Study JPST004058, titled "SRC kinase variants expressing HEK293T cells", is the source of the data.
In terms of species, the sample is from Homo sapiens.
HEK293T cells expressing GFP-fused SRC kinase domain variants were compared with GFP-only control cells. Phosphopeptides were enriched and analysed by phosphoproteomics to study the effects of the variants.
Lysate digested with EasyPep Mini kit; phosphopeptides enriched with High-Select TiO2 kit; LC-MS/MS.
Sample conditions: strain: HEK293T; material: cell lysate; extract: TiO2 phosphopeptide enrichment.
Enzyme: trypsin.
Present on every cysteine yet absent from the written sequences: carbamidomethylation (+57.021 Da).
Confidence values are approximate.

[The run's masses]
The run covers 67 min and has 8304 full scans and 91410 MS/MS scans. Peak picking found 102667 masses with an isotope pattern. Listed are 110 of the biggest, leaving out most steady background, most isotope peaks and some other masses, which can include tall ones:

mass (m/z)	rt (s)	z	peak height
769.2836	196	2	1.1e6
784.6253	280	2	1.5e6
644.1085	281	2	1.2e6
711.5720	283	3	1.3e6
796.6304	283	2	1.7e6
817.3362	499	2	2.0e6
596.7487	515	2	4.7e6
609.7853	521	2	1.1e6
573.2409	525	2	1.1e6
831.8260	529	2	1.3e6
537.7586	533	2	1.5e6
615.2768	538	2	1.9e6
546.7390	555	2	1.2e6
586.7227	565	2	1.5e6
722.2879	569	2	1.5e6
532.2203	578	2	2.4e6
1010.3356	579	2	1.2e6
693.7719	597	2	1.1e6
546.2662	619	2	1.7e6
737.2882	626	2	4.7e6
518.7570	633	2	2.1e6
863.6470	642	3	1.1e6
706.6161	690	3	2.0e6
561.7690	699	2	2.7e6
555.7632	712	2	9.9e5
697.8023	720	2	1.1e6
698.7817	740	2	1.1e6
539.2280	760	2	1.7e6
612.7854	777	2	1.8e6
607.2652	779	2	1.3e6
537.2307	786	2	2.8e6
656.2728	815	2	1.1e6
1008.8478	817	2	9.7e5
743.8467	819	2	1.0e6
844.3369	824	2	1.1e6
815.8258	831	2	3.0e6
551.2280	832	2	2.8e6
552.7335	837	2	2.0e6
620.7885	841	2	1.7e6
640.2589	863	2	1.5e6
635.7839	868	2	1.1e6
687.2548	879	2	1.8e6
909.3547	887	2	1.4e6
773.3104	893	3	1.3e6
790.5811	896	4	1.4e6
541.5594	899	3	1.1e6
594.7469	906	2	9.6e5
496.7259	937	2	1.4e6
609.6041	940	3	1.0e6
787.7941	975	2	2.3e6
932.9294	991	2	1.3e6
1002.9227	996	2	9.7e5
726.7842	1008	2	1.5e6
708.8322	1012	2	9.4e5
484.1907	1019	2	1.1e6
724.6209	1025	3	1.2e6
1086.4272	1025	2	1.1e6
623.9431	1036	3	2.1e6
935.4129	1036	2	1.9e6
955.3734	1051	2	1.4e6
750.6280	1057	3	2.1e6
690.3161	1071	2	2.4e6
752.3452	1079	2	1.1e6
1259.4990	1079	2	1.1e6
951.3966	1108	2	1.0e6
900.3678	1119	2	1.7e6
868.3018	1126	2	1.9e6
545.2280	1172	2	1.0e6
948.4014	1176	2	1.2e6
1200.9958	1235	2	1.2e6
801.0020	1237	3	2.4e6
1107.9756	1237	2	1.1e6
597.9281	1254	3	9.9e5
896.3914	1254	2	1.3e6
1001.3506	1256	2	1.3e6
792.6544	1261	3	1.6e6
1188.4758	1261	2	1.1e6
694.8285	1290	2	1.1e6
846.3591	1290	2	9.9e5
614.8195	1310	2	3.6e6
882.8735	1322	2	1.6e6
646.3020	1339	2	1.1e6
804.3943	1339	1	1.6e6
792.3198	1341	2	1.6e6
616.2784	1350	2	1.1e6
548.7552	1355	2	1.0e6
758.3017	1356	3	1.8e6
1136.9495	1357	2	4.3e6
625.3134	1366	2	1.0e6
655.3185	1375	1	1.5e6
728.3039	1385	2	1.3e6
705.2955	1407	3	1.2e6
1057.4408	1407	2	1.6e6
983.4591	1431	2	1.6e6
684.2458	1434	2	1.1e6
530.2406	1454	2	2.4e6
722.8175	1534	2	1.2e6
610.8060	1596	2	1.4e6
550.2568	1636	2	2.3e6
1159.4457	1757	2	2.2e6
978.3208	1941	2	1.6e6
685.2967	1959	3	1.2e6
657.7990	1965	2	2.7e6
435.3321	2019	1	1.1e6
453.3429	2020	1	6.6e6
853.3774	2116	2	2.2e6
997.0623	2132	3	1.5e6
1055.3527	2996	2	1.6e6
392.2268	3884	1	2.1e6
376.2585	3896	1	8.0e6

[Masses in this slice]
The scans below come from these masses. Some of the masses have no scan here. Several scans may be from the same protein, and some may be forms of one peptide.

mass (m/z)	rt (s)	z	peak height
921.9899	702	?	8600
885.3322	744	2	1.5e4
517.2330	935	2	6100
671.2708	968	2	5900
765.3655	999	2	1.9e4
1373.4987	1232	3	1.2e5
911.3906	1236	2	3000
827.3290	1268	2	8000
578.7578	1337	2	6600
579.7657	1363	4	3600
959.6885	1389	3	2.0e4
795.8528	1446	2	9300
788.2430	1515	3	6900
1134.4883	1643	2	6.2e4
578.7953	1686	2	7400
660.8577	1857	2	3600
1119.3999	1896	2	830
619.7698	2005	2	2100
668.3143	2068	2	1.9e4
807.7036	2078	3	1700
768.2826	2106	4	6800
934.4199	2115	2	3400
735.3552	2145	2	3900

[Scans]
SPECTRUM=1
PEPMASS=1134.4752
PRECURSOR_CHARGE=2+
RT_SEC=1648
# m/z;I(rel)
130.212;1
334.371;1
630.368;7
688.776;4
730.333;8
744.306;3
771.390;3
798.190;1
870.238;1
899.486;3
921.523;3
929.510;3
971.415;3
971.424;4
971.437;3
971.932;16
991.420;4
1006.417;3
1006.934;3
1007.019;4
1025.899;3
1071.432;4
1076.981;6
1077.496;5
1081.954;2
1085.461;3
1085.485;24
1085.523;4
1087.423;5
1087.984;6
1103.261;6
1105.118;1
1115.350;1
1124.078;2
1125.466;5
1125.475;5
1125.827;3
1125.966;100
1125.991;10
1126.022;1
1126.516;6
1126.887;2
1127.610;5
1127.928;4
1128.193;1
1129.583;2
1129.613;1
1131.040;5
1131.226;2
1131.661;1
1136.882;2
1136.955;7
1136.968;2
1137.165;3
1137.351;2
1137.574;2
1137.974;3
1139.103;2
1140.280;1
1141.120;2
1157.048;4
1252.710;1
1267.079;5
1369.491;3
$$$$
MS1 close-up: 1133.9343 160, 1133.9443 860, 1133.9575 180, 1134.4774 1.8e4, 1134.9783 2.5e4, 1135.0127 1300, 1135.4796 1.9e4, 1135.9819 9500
Best hit: QEEIDES(ph)DDDLDDKPSPIK
Posterior probability: 55%
Peak identities: 899.49: y8, 1127.61: y10 +DL, 744.31: b6, 1369.49: b11, 1085.49: precursor-H3PO4 2+, 1125.47: precursor-H2O 2+, 1125.97: precursor-NH3 2+

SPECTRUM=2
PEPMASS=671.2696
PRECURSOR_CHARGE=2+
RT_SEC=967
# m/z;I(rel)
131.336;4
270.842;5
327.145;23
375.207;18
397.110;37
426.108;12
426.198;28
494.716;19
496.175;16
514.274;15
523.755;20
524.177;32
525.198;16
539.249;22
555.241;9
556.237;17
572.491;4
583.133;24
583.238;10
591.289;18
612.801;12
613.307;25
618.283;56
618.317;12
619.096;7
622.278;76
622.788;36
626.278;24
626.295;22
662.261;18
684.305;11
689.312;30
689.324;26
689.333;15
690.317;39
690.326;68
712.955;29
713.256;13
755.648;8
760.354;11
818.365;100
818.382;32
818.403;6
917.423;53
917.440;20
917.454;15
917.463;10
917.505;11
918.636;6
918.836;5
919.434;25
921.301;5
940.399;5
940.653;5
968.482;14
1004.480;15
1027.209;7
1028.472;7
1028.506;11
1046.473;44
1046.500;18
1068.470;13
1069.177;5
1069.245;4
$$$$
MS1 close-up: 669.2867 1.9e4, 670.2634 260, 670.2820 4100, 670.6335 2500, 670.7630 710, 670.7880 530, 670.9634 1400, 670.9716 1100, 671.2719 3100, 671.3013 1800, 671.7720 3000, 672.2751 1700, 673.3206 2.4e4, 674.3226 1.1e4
Best hit: S(ph)GAEVEAGDAAER
Posterior probability: 99%
Peak identities: 618.28: y6, 689.32: y7 +A, 818.37: y8 +E, 917.44: y9 +V, 1046.47: y10 +E, 524.18: b5, 1028.47: y10-H2O, 426.20: b5-H3PO4, 555.24: b6-H3PO4, 626.28: b7-H3PO4, 940.40: b11-H3PO4, 622.28: precursor-H3PO4 2+, 662.26: precursor-H2O 2+

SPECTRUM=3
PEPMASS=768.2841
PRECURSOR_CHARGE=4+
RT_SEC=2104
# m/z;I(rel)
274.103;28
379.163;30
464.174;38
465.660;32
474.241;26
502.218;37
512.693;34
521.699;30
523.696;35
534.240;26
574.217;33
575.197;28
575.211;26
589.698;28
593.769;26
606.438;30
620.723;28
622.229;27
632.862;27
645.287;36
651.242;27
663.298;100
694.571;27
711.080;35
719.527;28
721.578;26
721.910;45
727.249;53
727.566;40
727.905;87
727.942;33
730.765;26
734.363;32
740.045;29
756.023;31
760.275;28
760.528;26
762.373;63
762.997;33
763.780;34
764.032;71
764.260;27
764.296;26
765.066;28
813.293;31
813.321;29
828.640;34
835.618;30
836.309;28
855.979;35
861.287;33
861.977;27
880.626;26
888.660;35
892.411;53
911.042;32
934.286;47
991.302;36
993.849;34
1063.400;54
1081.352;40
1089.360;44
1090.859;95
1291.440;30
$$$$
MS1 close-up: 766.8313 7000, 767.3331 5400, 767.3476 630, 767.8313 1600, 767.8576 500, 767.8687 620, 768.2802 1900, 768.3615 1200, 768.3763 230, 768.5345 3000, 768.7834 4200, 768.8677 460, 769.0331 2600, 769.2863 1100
Best hit: unidentified

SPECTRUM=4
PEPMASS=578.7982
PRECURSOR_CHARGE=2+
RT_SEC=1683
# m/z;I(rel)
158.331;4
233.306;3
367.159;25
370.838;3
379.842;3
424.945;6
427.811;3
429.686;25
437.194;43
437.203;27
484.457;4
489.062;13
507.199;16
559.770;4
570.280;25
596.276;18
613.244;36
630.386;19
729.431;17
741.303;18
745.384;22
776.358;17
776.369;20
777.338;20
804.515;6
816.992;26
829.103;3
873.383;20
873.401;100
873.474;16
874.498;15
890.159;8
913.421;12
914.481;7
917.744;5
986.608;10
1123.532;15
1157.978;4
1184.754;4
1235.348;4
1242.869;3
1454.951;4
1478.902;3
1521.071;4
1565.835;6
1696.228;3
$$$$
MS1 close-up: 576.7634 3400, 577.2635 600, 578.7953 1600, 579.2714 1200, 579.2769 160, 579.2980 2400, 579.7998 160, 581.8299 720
Best hit: FIS(ph)ANQLKR
Posterior probability: 90%
Peak identities: 729.43: y6, 613.24: b5, 741.30: b6 +Q, 570.28: precursor-NH3 2+

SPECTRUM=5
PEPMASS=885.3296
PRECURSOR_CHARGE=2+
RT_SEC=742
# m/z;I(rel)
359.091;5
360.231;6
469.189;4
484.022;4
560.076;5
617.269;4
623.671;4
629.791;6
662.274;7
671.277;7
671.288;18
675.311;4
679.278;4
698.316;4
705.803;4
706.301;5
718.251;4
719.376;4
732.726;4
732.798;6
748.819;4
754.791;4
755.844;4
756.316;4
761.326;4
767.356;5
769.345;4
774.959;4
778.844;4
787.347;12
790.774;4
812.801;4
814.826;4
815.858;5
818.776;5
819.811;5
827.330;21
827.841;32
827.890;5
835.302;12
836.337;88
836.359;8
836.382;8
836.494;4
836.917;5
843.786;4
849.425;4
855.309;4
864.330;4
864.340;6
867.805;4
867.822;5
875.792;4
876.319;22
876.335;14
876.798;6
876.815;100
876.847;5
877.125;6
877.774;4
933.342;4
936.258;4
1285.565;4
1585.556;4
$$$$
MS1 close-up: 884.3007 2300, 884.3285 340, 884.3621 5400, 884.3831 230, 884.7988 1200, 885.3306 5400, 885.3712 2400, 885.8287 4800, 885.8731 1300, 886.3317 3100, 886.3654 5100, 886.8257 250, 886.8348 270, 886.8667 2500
Best hit: CTS(ph)PRSS(ph)DTEENVK
Posterior probability: 45%
Other candidates: CTS(ph)PRS(ph)SDTEENVK (prob. 30%); CTS(ph)PRSSDT(ph)EENVK (prob. 10%)
Peak identities, assuming the first: 671.29: y11 2+, 754.79: y12 2+ +S(ph), 936.26: b7, 662.27: y11-H2O 2+, 705.80: y12-H3PO4 2+, 756.32: y13-H3PO4 2+, 836.34: precursor-H3PO4 2+, 876.32: precursor-H2O 2+, 876.82: precursor-NH3 2+, 706.30: y12-H3PO4 2+ M+1

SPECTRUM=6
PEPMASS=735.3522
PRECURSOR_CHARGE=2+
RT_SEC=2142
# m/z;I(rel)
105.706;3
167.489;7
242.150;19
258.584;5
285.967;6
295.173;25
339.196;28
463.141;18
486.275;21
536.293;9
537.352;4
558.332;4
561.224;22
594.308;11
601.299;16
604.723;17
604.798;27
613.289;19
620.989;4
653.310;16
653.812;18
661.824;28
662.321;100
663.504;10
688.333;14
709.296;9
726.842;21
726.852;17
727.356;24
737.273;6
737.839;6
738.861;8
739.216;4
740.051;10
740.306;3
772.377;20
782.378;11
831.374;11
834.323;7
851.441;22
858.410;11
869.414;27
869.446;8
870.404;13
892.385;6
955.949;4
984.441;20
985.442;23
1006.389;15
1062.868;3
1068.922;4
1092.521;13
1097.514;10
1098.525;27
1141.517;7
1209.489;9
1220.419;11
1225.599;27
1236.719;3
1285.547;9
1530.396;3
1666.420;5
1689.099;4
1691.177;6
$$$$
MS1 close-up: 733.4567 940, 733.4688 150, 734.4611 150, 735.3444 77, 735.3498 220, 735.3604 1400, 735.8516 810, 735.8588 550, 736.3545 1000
Best hit: FPQLDSTSFANSR
Posterior probability: 99%
Peak identities: 594.31: y5, 782.38: y7 +TS, 869.41: y8 +S, 984.44: y9 +D, 1097.51: y10 +L, 1225.60: y11 +Q, 613.29: y11 2+, 661.82: y12 2+ +P, 486.28: b4, 601.30: b5 +D, 688.33: b6 +S, 653.31: y12-NH3 2+, 858.41: b8-H2O, 726.84: precursor-NH3 2+, 653.81: y12-NH3 2+ M+1, 985.44: y9 M+1

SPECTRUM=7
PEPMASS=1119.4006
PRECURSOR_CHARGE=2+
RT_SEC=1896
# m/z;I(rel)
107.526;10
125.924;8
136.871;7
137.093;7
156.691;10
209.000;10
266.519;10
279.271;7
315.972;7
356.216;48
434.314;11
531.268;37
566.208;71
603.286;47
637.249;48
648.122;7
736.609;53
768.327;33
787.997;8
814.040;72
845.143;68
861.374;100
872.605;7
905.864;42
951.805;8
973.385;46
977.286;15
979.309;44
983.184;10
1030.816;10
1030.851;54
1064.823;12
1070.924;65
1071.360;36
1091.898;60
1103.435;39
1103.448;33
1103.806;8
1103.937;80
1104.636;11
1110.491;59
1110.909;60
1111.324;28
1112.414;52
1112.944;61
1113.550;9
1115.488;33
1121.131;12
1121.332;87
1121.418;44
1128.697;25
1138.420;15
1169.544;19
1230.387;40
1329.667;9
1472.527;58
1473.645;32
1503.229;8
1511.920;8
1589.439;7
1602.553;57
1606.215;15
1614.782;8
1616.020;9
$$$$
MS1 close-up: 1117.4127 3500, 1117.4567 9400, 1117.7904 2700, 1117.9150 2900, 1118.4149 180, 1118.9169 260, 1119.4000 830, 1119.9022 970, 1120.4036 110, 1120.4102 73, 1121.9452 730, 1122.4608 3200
Best hit: SCLLEEEEES(ph)GEEAAEAM(ox)E
Posterior probability: 90%
Peak identities: 603.29: b5, 861.37: b7 +EE, 1472.53: b12, 1230.39: y11-H2O, 1110.91: precursor-NH3 2+

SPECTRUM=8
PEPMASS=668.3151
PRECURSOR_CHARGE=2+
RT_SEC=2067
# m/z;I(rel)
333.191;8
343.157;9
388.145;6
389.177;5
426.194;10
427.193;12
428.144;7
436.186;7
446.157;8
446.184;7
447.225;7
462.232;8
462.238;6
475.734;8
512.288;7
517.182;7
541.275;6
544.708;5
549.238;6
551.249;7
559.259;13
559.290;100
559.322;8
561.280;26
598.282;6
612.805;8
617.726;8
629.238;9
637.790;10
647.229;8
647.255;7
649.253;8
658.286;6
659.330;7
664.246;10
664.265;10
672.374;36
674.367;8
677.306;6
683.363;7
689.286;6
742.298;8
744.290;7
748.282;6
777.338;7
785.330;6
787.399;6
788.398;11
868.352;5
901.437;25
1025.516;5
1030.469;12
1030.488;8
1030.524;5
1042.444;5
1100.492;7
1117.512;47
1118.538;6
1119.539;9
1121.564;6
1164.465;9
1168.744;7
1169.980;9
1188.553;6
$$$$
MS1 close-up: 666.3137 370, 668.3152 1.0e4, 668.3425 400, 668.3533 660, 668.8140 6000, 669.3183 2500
Best hit: FASENDLPEWK
Posterior probability: 99%
Peak identities: 333.19: y2 +WK, 462.23: y3 +E, 559.29: y4 +P, 672.37: y5 +L, 787.40: y6 +D, 901.44: y7 +N, 1030.49: y8 +E, 1117.51: y9 +S, 559.26: y9 2+, 1188.55: y10 +A, 549.24: b5, 664.27: b6 +D, 777.34: b7 +L, 541.28: y4-H2O, 1100.49: y9-NH3, 647.23: b6-NH3

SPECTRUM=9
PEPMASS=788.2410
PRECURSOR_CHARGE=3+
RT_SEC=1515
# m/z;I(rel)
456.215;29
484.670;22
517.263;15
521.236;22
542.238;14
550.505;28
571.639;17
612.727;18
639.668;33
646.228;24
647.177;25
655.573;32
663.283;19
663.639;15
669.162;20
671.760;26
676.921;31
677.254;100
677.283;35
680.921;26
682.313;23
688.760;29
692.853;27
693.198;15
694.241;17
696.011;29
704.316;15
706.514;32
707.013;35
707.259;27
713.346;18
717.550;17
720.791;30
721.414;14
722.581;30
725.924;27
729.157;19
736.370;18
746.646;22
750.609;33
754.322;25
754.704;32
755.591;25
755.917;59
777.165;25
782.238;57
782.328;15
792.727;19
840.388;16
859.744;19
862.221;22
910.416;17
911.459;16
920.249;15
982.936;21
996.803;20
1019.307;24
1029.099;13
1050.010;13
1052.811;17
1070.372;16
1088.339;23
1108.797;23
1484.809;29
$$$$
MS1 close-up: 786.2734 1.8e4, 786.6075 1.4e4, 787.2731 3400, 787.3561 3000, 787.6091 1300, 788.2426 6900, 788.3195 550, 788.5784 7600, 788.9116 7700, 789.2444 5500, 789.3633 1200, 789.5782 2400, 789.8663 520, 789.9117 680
Best hit: not identified

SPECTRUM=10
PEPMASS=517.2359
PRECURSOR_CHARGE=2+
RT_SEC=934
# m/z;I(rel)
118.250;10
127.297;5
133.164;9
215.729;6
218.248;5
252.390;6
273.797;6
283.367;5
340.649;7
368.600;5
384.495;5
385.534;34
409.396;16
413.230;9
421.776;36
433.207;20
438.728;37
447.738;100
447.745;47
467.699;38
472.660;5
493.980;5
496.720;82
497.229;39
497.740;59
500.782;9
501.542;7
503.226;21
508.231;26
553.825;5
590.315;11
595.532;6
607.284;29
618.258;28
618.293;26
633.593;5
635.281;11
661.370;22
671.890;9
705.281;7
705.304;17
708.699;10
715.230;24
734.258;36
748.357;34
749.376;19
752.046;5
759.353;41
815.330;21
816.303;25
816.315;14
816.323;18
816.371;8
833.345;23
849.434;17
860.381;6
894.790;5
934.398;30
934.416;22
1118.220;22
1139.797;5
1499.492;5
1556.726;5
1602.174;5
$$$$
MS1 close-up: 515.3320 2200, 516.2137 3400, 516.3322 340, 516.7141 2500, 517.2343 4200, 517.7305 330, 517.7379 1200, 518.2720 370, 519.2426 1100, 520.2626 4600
Best hit: VTQSDLY(ph)K
Posterior probability: 99%
Peak identities: 503.23: y3 +LY(ph)K, 618.26: y4 +D, 705.28: y5 +S, 833.35: y6 +Q, 934.40: y7 +T, 467.70: y7 2+, 815.33: y6-H2O, 816.32: y6-NH3, 508.23: precursor-H2O 2+

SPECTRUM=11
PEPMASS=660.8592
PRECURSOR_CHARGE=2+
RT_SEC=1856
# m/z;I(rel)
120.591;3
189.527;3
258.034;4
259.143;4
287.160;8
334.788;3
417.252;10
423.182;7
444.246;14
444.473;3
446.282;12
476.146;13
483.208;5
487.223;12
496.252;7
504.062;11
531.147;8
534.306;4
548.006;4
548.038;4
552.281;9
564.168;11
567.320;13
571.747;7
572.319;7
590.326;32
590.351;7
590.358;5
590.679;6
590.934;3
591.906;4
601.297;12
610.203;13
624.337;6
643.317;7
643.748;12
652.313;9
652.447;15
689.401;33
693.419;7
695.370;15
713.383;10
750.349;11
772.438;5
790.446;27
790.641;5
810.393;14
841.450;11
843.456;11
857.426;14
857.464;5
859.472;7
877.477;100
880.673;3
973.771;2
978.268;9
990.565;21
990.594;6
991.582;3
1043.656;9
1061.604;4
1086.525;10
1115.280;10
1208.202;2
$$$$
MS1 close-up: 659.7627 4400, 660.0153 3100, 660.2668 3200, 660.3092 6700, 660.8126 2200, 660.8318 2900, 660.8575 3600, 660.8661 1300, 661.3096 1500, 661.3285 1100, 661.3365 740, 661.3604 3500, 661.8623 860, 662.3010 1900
Best hit: TSAALSTVGSAISR
Posterior probability: 90%
Peak identities: 446.28: y4, 590.33: y6 +GS, 689.40: y7 +V, 790.45: y8 +T, 877.48: y9 +S, 990.57: y10 +L, 1061.60: y11 +A, 444.25: b5, 572.32: y6-H2O, 772.44: y8-H2O, 859.47: y9-H2O, 713.38: b8-H2O

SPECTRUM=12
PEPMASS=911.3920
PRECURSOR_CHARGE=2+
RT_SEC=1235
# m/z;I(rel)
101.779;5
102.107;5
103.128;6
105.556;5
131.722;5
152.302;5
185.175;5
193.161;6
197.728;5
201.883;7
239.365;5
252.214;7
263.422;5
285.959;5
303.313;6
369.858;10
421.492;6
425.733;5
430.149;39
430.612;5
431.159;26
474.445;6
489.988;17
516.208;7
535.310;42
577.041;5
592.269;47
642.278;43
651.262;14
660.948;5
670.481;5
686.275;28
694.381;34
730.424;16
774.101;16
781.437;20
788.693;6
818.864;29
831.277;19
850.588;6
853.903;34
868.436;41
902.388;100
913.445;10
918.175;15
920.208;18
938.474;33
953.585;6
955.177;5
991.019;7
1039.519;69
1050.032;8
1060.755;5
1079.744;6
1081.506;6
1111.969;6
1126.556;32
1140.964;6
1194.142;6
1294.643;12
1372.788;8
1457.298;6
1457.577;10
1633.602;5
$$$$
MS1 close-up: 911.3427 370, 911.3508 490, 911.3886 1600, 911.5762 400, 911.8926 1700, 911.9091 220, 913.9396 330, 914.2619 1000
Best hit: DASSS(ph)PASTASSASSTSLK
Posterior probability: 60%
Other candidates: DASS(ph)SPASTASSASSTSLK (prob. 25%)
Peak identities, assuming the first: 535.31: y5, 938.47: y10, 1039.52: y11 +T, 1126.56: y12 +S, 1294.64: y14 +PA, 902.39: precursor-H2O 2+

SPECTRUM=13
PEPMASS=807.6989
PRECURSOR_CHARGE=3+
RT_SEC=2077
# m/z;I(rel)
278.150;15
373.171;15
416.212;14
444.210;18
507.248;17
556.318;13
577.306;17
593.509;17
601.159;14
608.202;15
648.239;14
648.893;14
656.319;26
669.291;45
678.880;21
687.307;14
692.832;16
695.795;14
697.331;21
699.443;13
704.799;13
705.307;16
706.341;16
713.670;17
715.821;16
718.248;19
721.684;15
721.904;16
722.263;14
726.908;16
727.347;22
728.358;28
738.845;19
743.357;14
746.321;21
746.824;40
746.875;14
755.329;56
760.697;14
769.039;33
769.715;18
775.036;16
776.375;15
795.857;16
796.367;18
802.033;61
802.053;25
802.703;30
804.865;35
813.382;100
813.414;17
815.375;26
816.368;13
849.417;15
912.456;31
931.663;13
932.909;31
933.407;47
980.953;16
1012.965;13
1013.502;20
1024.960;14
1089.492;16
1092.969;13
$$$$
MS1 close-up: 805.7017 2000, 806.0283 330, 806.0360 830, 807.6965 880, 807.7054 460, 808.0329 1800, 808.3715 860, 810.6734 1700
Best hit: AATEALGEKS(ph)PDSATVSGYDIMK
Posterior probability: 65%
Other candidates: AATEALGEKSPDS(ph)ATVSGYDIMK (prob. 25%)
Peak identities, assuming the first: 278.15: y2 +MK, 813.38: y7, 912.46: y8 +V, 1013.50: y9 +T, 507.25: y9 2+, 932.91: y17 2+, 1024.96: y19 2+ +AL, 1089.49: y20 2+ +E, 373.17: b4, 444.21: b5 +A, 743.36: b8 +LGE, 669.29: b13 2+, 704.80: b14 2+ +A, 755.33: b15 2+ +T, 804.87: b16 2+ +V, 796.37: y7-NH3, 980.95: y18-NH3 2+, 695.80: b14-H2O 2+, 706.34: b15-H3PO4 2+, 746.32: b15-H2O 2+, 746.82: b15-NH3 2+, 795.86: b16-H2O 2+, 416.21: a5, 775.04: precursor-H3PO4 3+, 802.03: precursor-NH3 3+, 933.41: y17 2+ M+1

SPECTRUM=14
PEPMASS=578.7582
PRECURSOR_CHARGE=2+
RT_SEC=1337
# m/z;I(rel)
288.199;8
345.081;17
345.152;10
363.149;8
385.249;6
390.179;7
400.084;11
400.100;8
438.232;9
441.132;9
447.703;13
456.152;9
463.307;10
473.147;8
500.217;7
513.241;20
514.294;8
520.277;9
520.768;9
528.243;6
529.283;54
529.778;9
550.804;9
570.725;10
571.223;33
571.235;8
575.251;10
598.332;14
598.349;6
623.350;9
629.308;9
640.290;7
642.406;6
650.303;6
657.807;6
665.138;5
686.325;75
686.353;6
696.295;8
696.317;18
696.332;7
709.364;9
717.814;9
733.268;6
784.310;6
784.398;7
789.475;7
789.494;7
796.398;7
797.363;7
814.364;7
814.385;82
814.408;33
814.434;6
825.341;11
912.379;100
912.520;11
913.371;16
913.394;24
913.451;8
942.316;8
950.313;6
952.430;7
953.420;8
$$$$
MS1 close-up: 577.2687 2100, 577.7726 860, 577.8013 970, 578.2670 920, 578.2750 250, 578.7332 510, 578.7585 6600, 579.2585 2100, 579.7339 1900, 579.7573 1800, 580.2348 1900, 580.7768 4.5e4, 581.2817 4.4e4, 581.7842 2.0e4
Best hit: MISEGSS(ph)PIR
Posterior probability: 75%
Other candidates: MISEGS(ph)SPIR (prob. 25%)
Peak identities, assuming the first: 288.20: y2 +IR, 385.25: y3 +P, 696.32: y6 +GSS(ph), 825.34: y7 +E, 912.38: y8 +S, 513.24: y9 2+ +I, 598.33: y6-H3PO4, 814.41: y8-H3PO4, 500.22: b5-H2O, 529.78: precursor-H3PO4 2+

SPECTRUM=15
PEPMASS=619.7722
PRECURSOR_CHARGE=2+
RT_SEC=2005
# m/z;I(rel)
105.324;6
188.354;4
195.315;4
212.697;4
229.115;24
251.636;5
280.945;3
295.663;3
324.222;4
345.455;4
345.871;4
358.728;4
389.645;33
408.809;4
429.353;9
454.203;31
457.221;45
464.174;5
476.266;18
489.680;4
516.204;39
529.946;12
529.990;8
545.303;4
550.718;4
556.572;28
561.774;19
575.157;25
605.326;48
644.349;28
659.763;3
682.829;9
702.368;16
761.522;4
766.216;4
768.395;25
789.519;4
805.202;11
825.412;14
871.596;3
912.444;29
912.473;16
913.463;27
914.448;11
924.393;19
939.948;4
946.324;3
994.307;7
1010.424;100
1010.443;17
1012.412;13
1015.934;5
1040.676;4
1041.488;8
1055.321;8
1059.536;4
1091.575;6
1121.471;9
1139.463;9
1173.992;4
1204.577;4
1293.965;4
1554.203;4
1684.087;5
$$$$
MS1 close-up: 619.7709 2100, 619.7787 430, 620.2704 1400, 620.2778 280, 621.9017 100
Best hit: VESGYFS(ph)LEK
Posterior probability: 90%
Peak identities: 1010.42: y8, 1139.46: y9 +E, 229.12: b2 +VE, 605.33: y5-H3PO4, 768.40: y6-H3PO4, 825.41: y7-H3PO4, 912.44: y8-H3PO4, 1041.49: y9-H3PO4, 1121.47: y9-H2O

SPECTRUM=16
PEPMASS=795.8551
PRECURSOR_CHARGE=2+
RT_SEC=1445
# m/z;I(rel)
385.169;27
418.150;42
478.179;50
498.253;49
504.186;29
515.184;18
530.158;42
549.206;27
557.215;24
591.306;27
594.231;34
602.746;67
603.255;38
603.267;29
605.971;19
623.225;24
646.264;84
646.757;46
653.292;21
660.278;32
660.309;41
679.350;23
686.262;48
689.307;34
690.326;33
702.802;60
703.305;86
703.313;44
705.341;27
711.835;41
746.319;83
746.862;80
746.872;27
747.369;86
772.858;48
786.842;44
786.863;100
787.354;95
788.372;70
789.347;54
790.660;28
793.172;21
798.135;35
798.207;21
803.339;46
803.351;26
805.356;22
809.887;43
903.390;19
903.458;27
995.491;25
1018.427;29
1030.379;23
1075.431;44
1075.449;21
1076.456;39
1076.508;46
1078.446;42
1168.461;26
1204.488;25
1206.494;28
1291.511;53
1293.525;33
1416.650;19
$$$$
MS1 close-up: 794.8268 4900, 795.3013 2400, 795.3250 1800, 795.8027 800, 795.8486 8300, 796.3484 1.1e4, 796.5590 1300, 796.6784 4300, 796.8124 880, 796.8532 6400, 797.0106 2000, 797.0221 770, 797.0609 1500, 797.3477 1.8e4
Best hit: VSISEGDDKIEY(ph)R
Posterior probability: 99%
Peak identities: 418.15: y2 +Y(ph)R, 660.28: y4 +IE, 788.37: y5 +K, 903.39: y6 +D, 1018.43: y7 +D, 1075.45: y8 +G, 1204.49: y9 +E, 602.75: y9 2+, 1291.51: y10 +S, 646.26: y10 2+, 702.80: y11 2+ +I, 746.32: y12 2+ +S, 803.34: b8, 530.16: y3-NH3, 594.23: y9-NH3 2+, 498.25: b5-H2O, 746.87: precursor-H3PO4 2+, 786.84: precursor-H2O 2+, 787.35: precursor-NH3 2+, 703.31: y11 2+ M+1

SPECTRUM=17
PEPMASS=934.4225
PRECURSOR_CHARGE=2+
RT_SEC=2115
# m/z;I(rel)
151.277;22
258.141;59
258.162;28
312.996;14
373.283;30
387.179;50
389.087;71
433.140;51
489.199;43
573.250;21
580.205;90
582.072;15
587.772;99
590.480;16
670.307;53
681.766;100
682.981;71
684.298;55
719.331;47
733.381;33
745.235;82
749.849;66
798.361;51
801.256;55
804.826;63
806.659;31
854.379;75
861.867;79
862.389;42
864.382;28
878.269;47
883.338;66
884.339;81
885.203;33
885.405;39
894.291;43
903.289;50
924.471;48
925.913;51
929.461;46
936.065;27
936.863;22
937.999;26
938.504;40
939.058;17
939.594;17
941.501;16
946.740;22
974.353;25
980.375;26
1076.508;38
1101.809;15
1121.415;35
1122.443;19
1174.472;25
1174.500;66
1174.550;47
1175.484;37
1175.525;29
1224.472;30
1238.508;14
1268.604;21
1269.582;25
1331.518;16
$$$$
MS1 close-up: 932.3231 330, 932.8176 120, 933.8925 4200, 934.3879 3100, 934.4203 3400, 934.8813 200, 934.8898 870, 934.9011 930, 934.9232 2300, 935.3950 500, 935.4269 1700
Best hit: KEEADY(ph)SAFGTDTLIK
Posterior probability: 90%
Peak identities: 373.28: y3 +LIK, 258.14: b2 +KE, 573.25: b5 +EAD, 974.35: b8 +Y(ph)SA, 1121.42: b9 +F, 804.83: b14 2+, 861.87: y15-NH3 2+, 925.91: precursor-NH3 2+

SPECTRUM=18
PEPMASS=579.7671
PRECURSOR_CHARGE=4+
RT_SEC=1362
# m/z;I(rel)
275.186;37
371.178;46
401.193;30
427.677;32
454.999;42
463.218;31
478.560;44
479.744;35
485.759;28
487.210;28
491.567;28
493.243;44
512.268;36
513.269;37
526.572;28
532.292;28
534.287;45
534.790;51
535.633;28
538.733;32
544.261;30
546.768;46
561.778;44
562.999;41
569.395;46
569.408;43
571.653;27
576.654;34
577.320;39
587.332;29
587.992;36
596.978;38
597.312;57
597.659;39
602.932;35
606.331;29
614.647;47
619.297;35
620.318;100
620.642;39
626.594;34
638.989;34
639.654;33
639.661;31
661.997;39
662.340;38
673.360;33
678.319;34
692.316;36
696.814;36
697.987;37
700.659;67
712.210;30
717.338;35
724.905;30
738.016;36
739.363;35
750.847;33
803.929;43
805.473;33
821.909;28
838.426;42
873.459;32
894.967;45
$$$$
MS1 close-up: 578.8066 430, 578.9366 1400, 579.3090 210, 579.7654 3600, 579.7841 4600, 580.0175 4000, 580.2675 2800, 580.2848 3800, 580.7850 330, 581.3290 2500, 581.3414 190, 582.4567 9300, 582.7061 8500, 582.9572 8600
Best hit: SESGS(ph)PSAGGHSKPPHS(ph)PLVLK
Posterior probability: 40%
Other candidates: S(ph)ESGSPSAGGHSKPPHS(ph)PLVLK (prob. 20%); SESGSPS(ph)AGGHSKPPHS(ph)PLVLK (prob. 15%); SES(ph)GSPSAGGHSKPPHS(ph)PLVLK (prob. 5%)
Peak identities, assuming the first: 569.41: y5, 873.46: y7 +HS(ph), 485.76: y8 2+ +P, 534.29: y9 2+ +P, 894.97: y17 2+, 596.98: y17 3+, 700.66: y20 3+ +SGS(ph), 712.21: b7, 534.79: y9 2+ M+1, 597.31: y17 3+ M+1

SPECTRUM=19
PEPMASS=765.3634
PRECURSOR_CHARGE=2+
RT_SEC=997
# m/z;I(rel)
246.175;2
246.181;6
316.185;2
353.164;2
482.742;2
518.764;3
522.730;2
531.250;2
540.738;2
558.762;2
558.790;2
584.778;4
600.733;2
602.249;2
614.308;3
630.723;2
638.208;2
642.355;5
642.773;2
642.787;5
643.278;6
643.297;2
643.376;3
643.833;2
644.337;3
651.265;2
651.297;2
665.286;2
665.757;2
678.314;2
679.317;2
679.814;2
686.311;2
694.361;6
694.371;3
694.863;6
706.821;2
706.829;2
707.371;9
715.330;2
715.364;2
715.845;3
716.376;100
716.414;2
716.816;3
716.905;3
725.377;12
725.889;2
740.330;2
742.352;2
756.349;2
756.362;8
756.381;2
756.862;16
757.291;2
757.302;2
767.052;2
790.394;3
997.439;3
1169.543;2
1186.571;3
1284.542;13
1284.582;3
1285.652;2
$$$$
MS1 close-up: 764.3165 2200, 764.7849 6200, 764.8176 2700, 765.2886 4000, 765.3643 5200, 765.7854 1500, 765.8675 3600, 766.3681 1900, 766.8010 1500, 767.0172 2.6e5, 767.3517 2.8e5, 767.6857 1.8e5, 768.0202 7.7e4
Best hit: TLTRTS(ph)QETADVK
Posterior probability: 60%
Other candidates: TLTRT(ph)SQETADVK (prob. 20%)
Peak identities, assuming the first: 246.18: y2 +VK, 790.39: y7, 316.19: b3 +TLT, 740.33: b6 +RTS(ph), 997.44: b8 +QE, 1284.54: b11 +TAD, 642.77: b11 2+, 558.79: y10-H3PO4 2+, 642.36: b6-H3PO4, 540.74: b9-H2O 2+, 1186.57: b11-H3PO4, 1285.65: b12-H3PO4, 716.38: precursor-H3PO4 2+, 756.36: precursor-H2O 2+

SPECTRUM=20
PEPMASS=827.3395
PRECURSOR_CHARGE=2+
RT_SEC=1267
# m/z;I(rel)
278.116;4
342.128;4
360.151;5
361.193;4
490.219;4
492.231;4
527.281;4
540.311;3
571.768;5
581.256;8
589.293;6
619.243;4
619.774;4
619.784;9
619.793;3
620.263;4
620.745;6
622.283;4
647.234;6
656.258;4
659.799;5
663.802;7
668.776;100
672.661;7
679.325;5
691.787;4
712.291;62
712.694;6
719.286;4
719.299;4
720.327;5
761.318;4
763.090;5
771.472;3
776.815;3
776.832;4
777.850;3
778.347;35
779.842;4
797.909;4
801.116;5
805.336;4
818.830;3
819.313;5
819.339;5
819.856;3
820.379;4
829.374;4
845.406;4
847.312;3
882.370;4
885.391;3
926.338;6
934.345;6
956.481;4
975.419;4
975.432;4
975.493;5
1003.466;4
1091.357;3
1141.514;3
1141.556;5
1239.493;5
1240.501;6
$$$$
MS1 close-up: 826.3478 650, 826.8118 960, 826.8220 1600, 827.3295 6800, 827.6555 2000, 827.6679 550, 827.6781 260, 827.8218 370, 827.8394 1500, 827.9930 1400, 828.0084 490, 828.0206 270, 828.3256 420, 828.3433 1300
Best hit: TESPPS(ph)PSSDVEDAR
Posterior probability: 95%
Peak identities: 490.22: y4, 589.29: y5 +V, 975.43: y9, 1239.49: y11 +PS(ph), 668.78: y12 2+ +P, 712.29: y13 2+ +S, 776.82: y14 2+ +E, 1141.51: y11-H3PO4, 619.78: y12-H3PO4 2+, 581.26: b6-H3PO4, 778.35: precursor-H3PO4 2+, 818.83: precursor-NH3 2+, 819.34: precursor-NH3 2+ M+1, 1240.50: y11 M+1

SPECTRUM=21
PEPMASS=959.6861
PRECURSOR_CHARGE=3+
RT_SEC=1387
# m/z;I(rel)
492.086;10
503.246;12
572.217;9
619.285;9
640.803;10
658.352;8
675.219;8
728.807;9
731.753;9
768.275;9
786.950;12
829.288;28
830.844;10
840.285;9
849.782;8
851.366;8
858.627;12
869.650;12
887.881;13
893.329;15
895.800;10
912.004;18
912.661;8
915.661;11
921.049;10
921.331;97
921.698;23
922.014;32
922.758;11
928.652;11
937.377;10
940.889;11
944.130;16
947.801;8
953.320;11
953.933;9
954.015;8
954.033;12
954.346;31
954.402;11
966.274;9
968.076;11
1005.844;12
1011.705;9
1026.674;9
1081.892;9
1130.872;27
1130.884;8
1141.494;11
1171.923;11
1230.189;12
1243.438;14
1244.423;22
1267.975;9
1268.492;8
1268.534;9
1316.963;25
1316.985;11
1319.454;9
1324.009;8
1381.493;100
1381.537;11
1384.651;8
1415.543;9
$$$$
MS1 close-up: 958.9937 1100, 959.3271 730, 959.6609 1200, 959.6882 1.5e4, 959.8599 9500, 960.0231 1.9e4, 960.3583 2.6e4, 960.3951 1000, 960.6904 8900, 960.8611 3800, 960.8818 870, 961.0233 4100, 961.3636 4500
Best hit: DTHEDHDTSTENTDES(ph)NHDPQFEP
Posterior probability: 20%
Other candidates: DTHEDHDTS(ph)TENTDESNHDPQFEP (prob. 15%); DT(ph)HEDHDTSTENTDESNHDPQFEP (prob. 10%); DTHEDHDT(ph)STENTDESNHDPQFEP (prob. 5%)
Peak identities, assuming the first: 947.80: b16 2+, 1130.88: b19 2+ +NHD, 1243.44: b21 2+ +PQ, 1316.96: b22 2+ +F, 1381.49: b23 2+ +E, 851.37: y7-H2O, 1081.89: b19-H3PO4 2+, 1267.98: b22-H3PO4 2+, 954.02: precursor-NH3 3+

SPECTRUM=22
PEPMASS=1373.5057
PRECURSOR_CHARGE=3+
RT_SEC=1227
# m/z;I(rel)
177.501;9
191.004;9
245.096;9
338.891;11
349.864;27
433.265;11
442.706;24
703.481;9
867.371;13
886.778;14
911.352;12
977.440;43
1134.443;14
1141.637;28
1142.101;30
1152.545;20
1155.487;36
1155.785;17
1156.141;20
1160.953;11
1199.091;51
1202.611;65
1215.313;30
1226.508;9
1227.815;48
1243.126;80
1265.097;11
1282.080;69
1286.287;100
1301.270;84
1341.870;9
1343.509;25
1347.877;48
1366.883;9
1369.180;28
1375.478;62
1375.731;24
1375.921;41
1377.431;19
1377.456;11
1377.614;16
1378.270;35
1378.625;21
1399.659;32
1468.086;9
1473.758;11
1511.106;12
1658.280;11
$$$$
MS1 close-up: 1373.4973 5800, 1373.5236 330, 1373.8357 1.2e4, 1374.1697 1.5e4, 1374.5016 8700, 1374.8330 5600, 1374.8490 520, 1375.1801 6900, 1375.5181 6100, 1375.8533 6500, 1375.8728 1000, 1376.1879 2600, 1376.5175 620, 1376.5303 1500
Best hit: unknown

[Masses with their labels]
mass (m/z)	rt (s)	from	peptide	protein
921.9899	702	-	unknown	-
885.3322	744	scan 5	CTS(ph)PRSS(ph)DTEENVK (site uncertain)	MYC
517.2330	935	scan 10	VTQSDLY(ph)K	TPD52L2
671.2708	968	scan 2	S(ph)GAEVEAGDAAER	RAVER1 (or a close relative)
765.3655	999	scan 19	TLTRTS(ph)QETADVK (site uncertain)	NUP93
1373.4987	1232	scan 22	unknown	-
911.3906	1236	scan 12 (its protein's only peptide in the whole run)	DASSS(ph)PASTASSASSTSLK (site uncertain)	TLE1 (rests on one peptide)
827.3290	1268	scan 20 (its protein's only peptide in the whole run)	TESPPS(ph)PSSDVEDAR	LZTS2 (rests on one peptide)
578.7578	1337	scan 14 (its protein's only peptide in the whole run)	MISEGSS(ph)PIR (site uncertain)	MAPK8IP2 (rests on one peptide)
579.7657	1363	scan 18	SESGS(ph)PSAGGHSKPPHS(ph)PLVLK (site uncertain)	MYC
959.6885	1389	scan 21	DTHEDHDTSTENTDES(ph)NHDPQFEP (only a guess)	RANBP1, if the peptide is right
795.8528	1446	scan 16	VSISEGDDKIEY(ph)R	FBL
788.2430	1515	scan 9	unknown	-
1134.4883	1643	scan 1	QEEIDES(ph)DDDLDDKPSPIK (uncertain)	ASAP1, if the peptide is right
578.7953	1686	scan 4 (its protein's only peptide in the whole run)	FIS(ph)ANQLKR	PRDM5 (rests on one peptide)
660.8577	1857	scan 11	TSAALSTVGSAISR	TPD52L2
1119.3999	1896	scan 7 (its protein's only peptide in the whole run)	SCLLEEEEES(ph)GEEAAEAM(ox)E	POP5 (rests on one peptide)
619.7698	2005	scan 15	VESGYFS(ph)LEK	MPRIP
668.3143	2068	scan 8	FASENDLPEWK	RANBP1
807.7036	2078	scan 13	AATEALGEKS(ph)PDSATVSGYDIMK (site uncertain)	MPRIP
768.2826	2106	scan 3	unknown	-
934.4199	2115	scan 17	KEEADY(ph)SAFGTDTLIK	PARD6B
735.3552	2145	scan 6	FPQLDSTSFANSR	FASN

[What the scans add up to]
- Scans 5 and 18: 2 peptides of Myc proto-oncogene protein (MYC, P01106). These scans cover residues 292-313 and 357-370 of its 454 residues.
- Scans 10 and 11: 2 peptides of Tumor protein D54 (TPD52L2, O43399). These scans cover residues 120-127 and 140-153 of its 206 residues.
- Scans 13 and 15: 2 peptides of Myosin phosphatase Rho-interacting protein (MPRIP, Q6WCQ1). These scans cover residues 263-272 and 968-990 of its 1025 residues.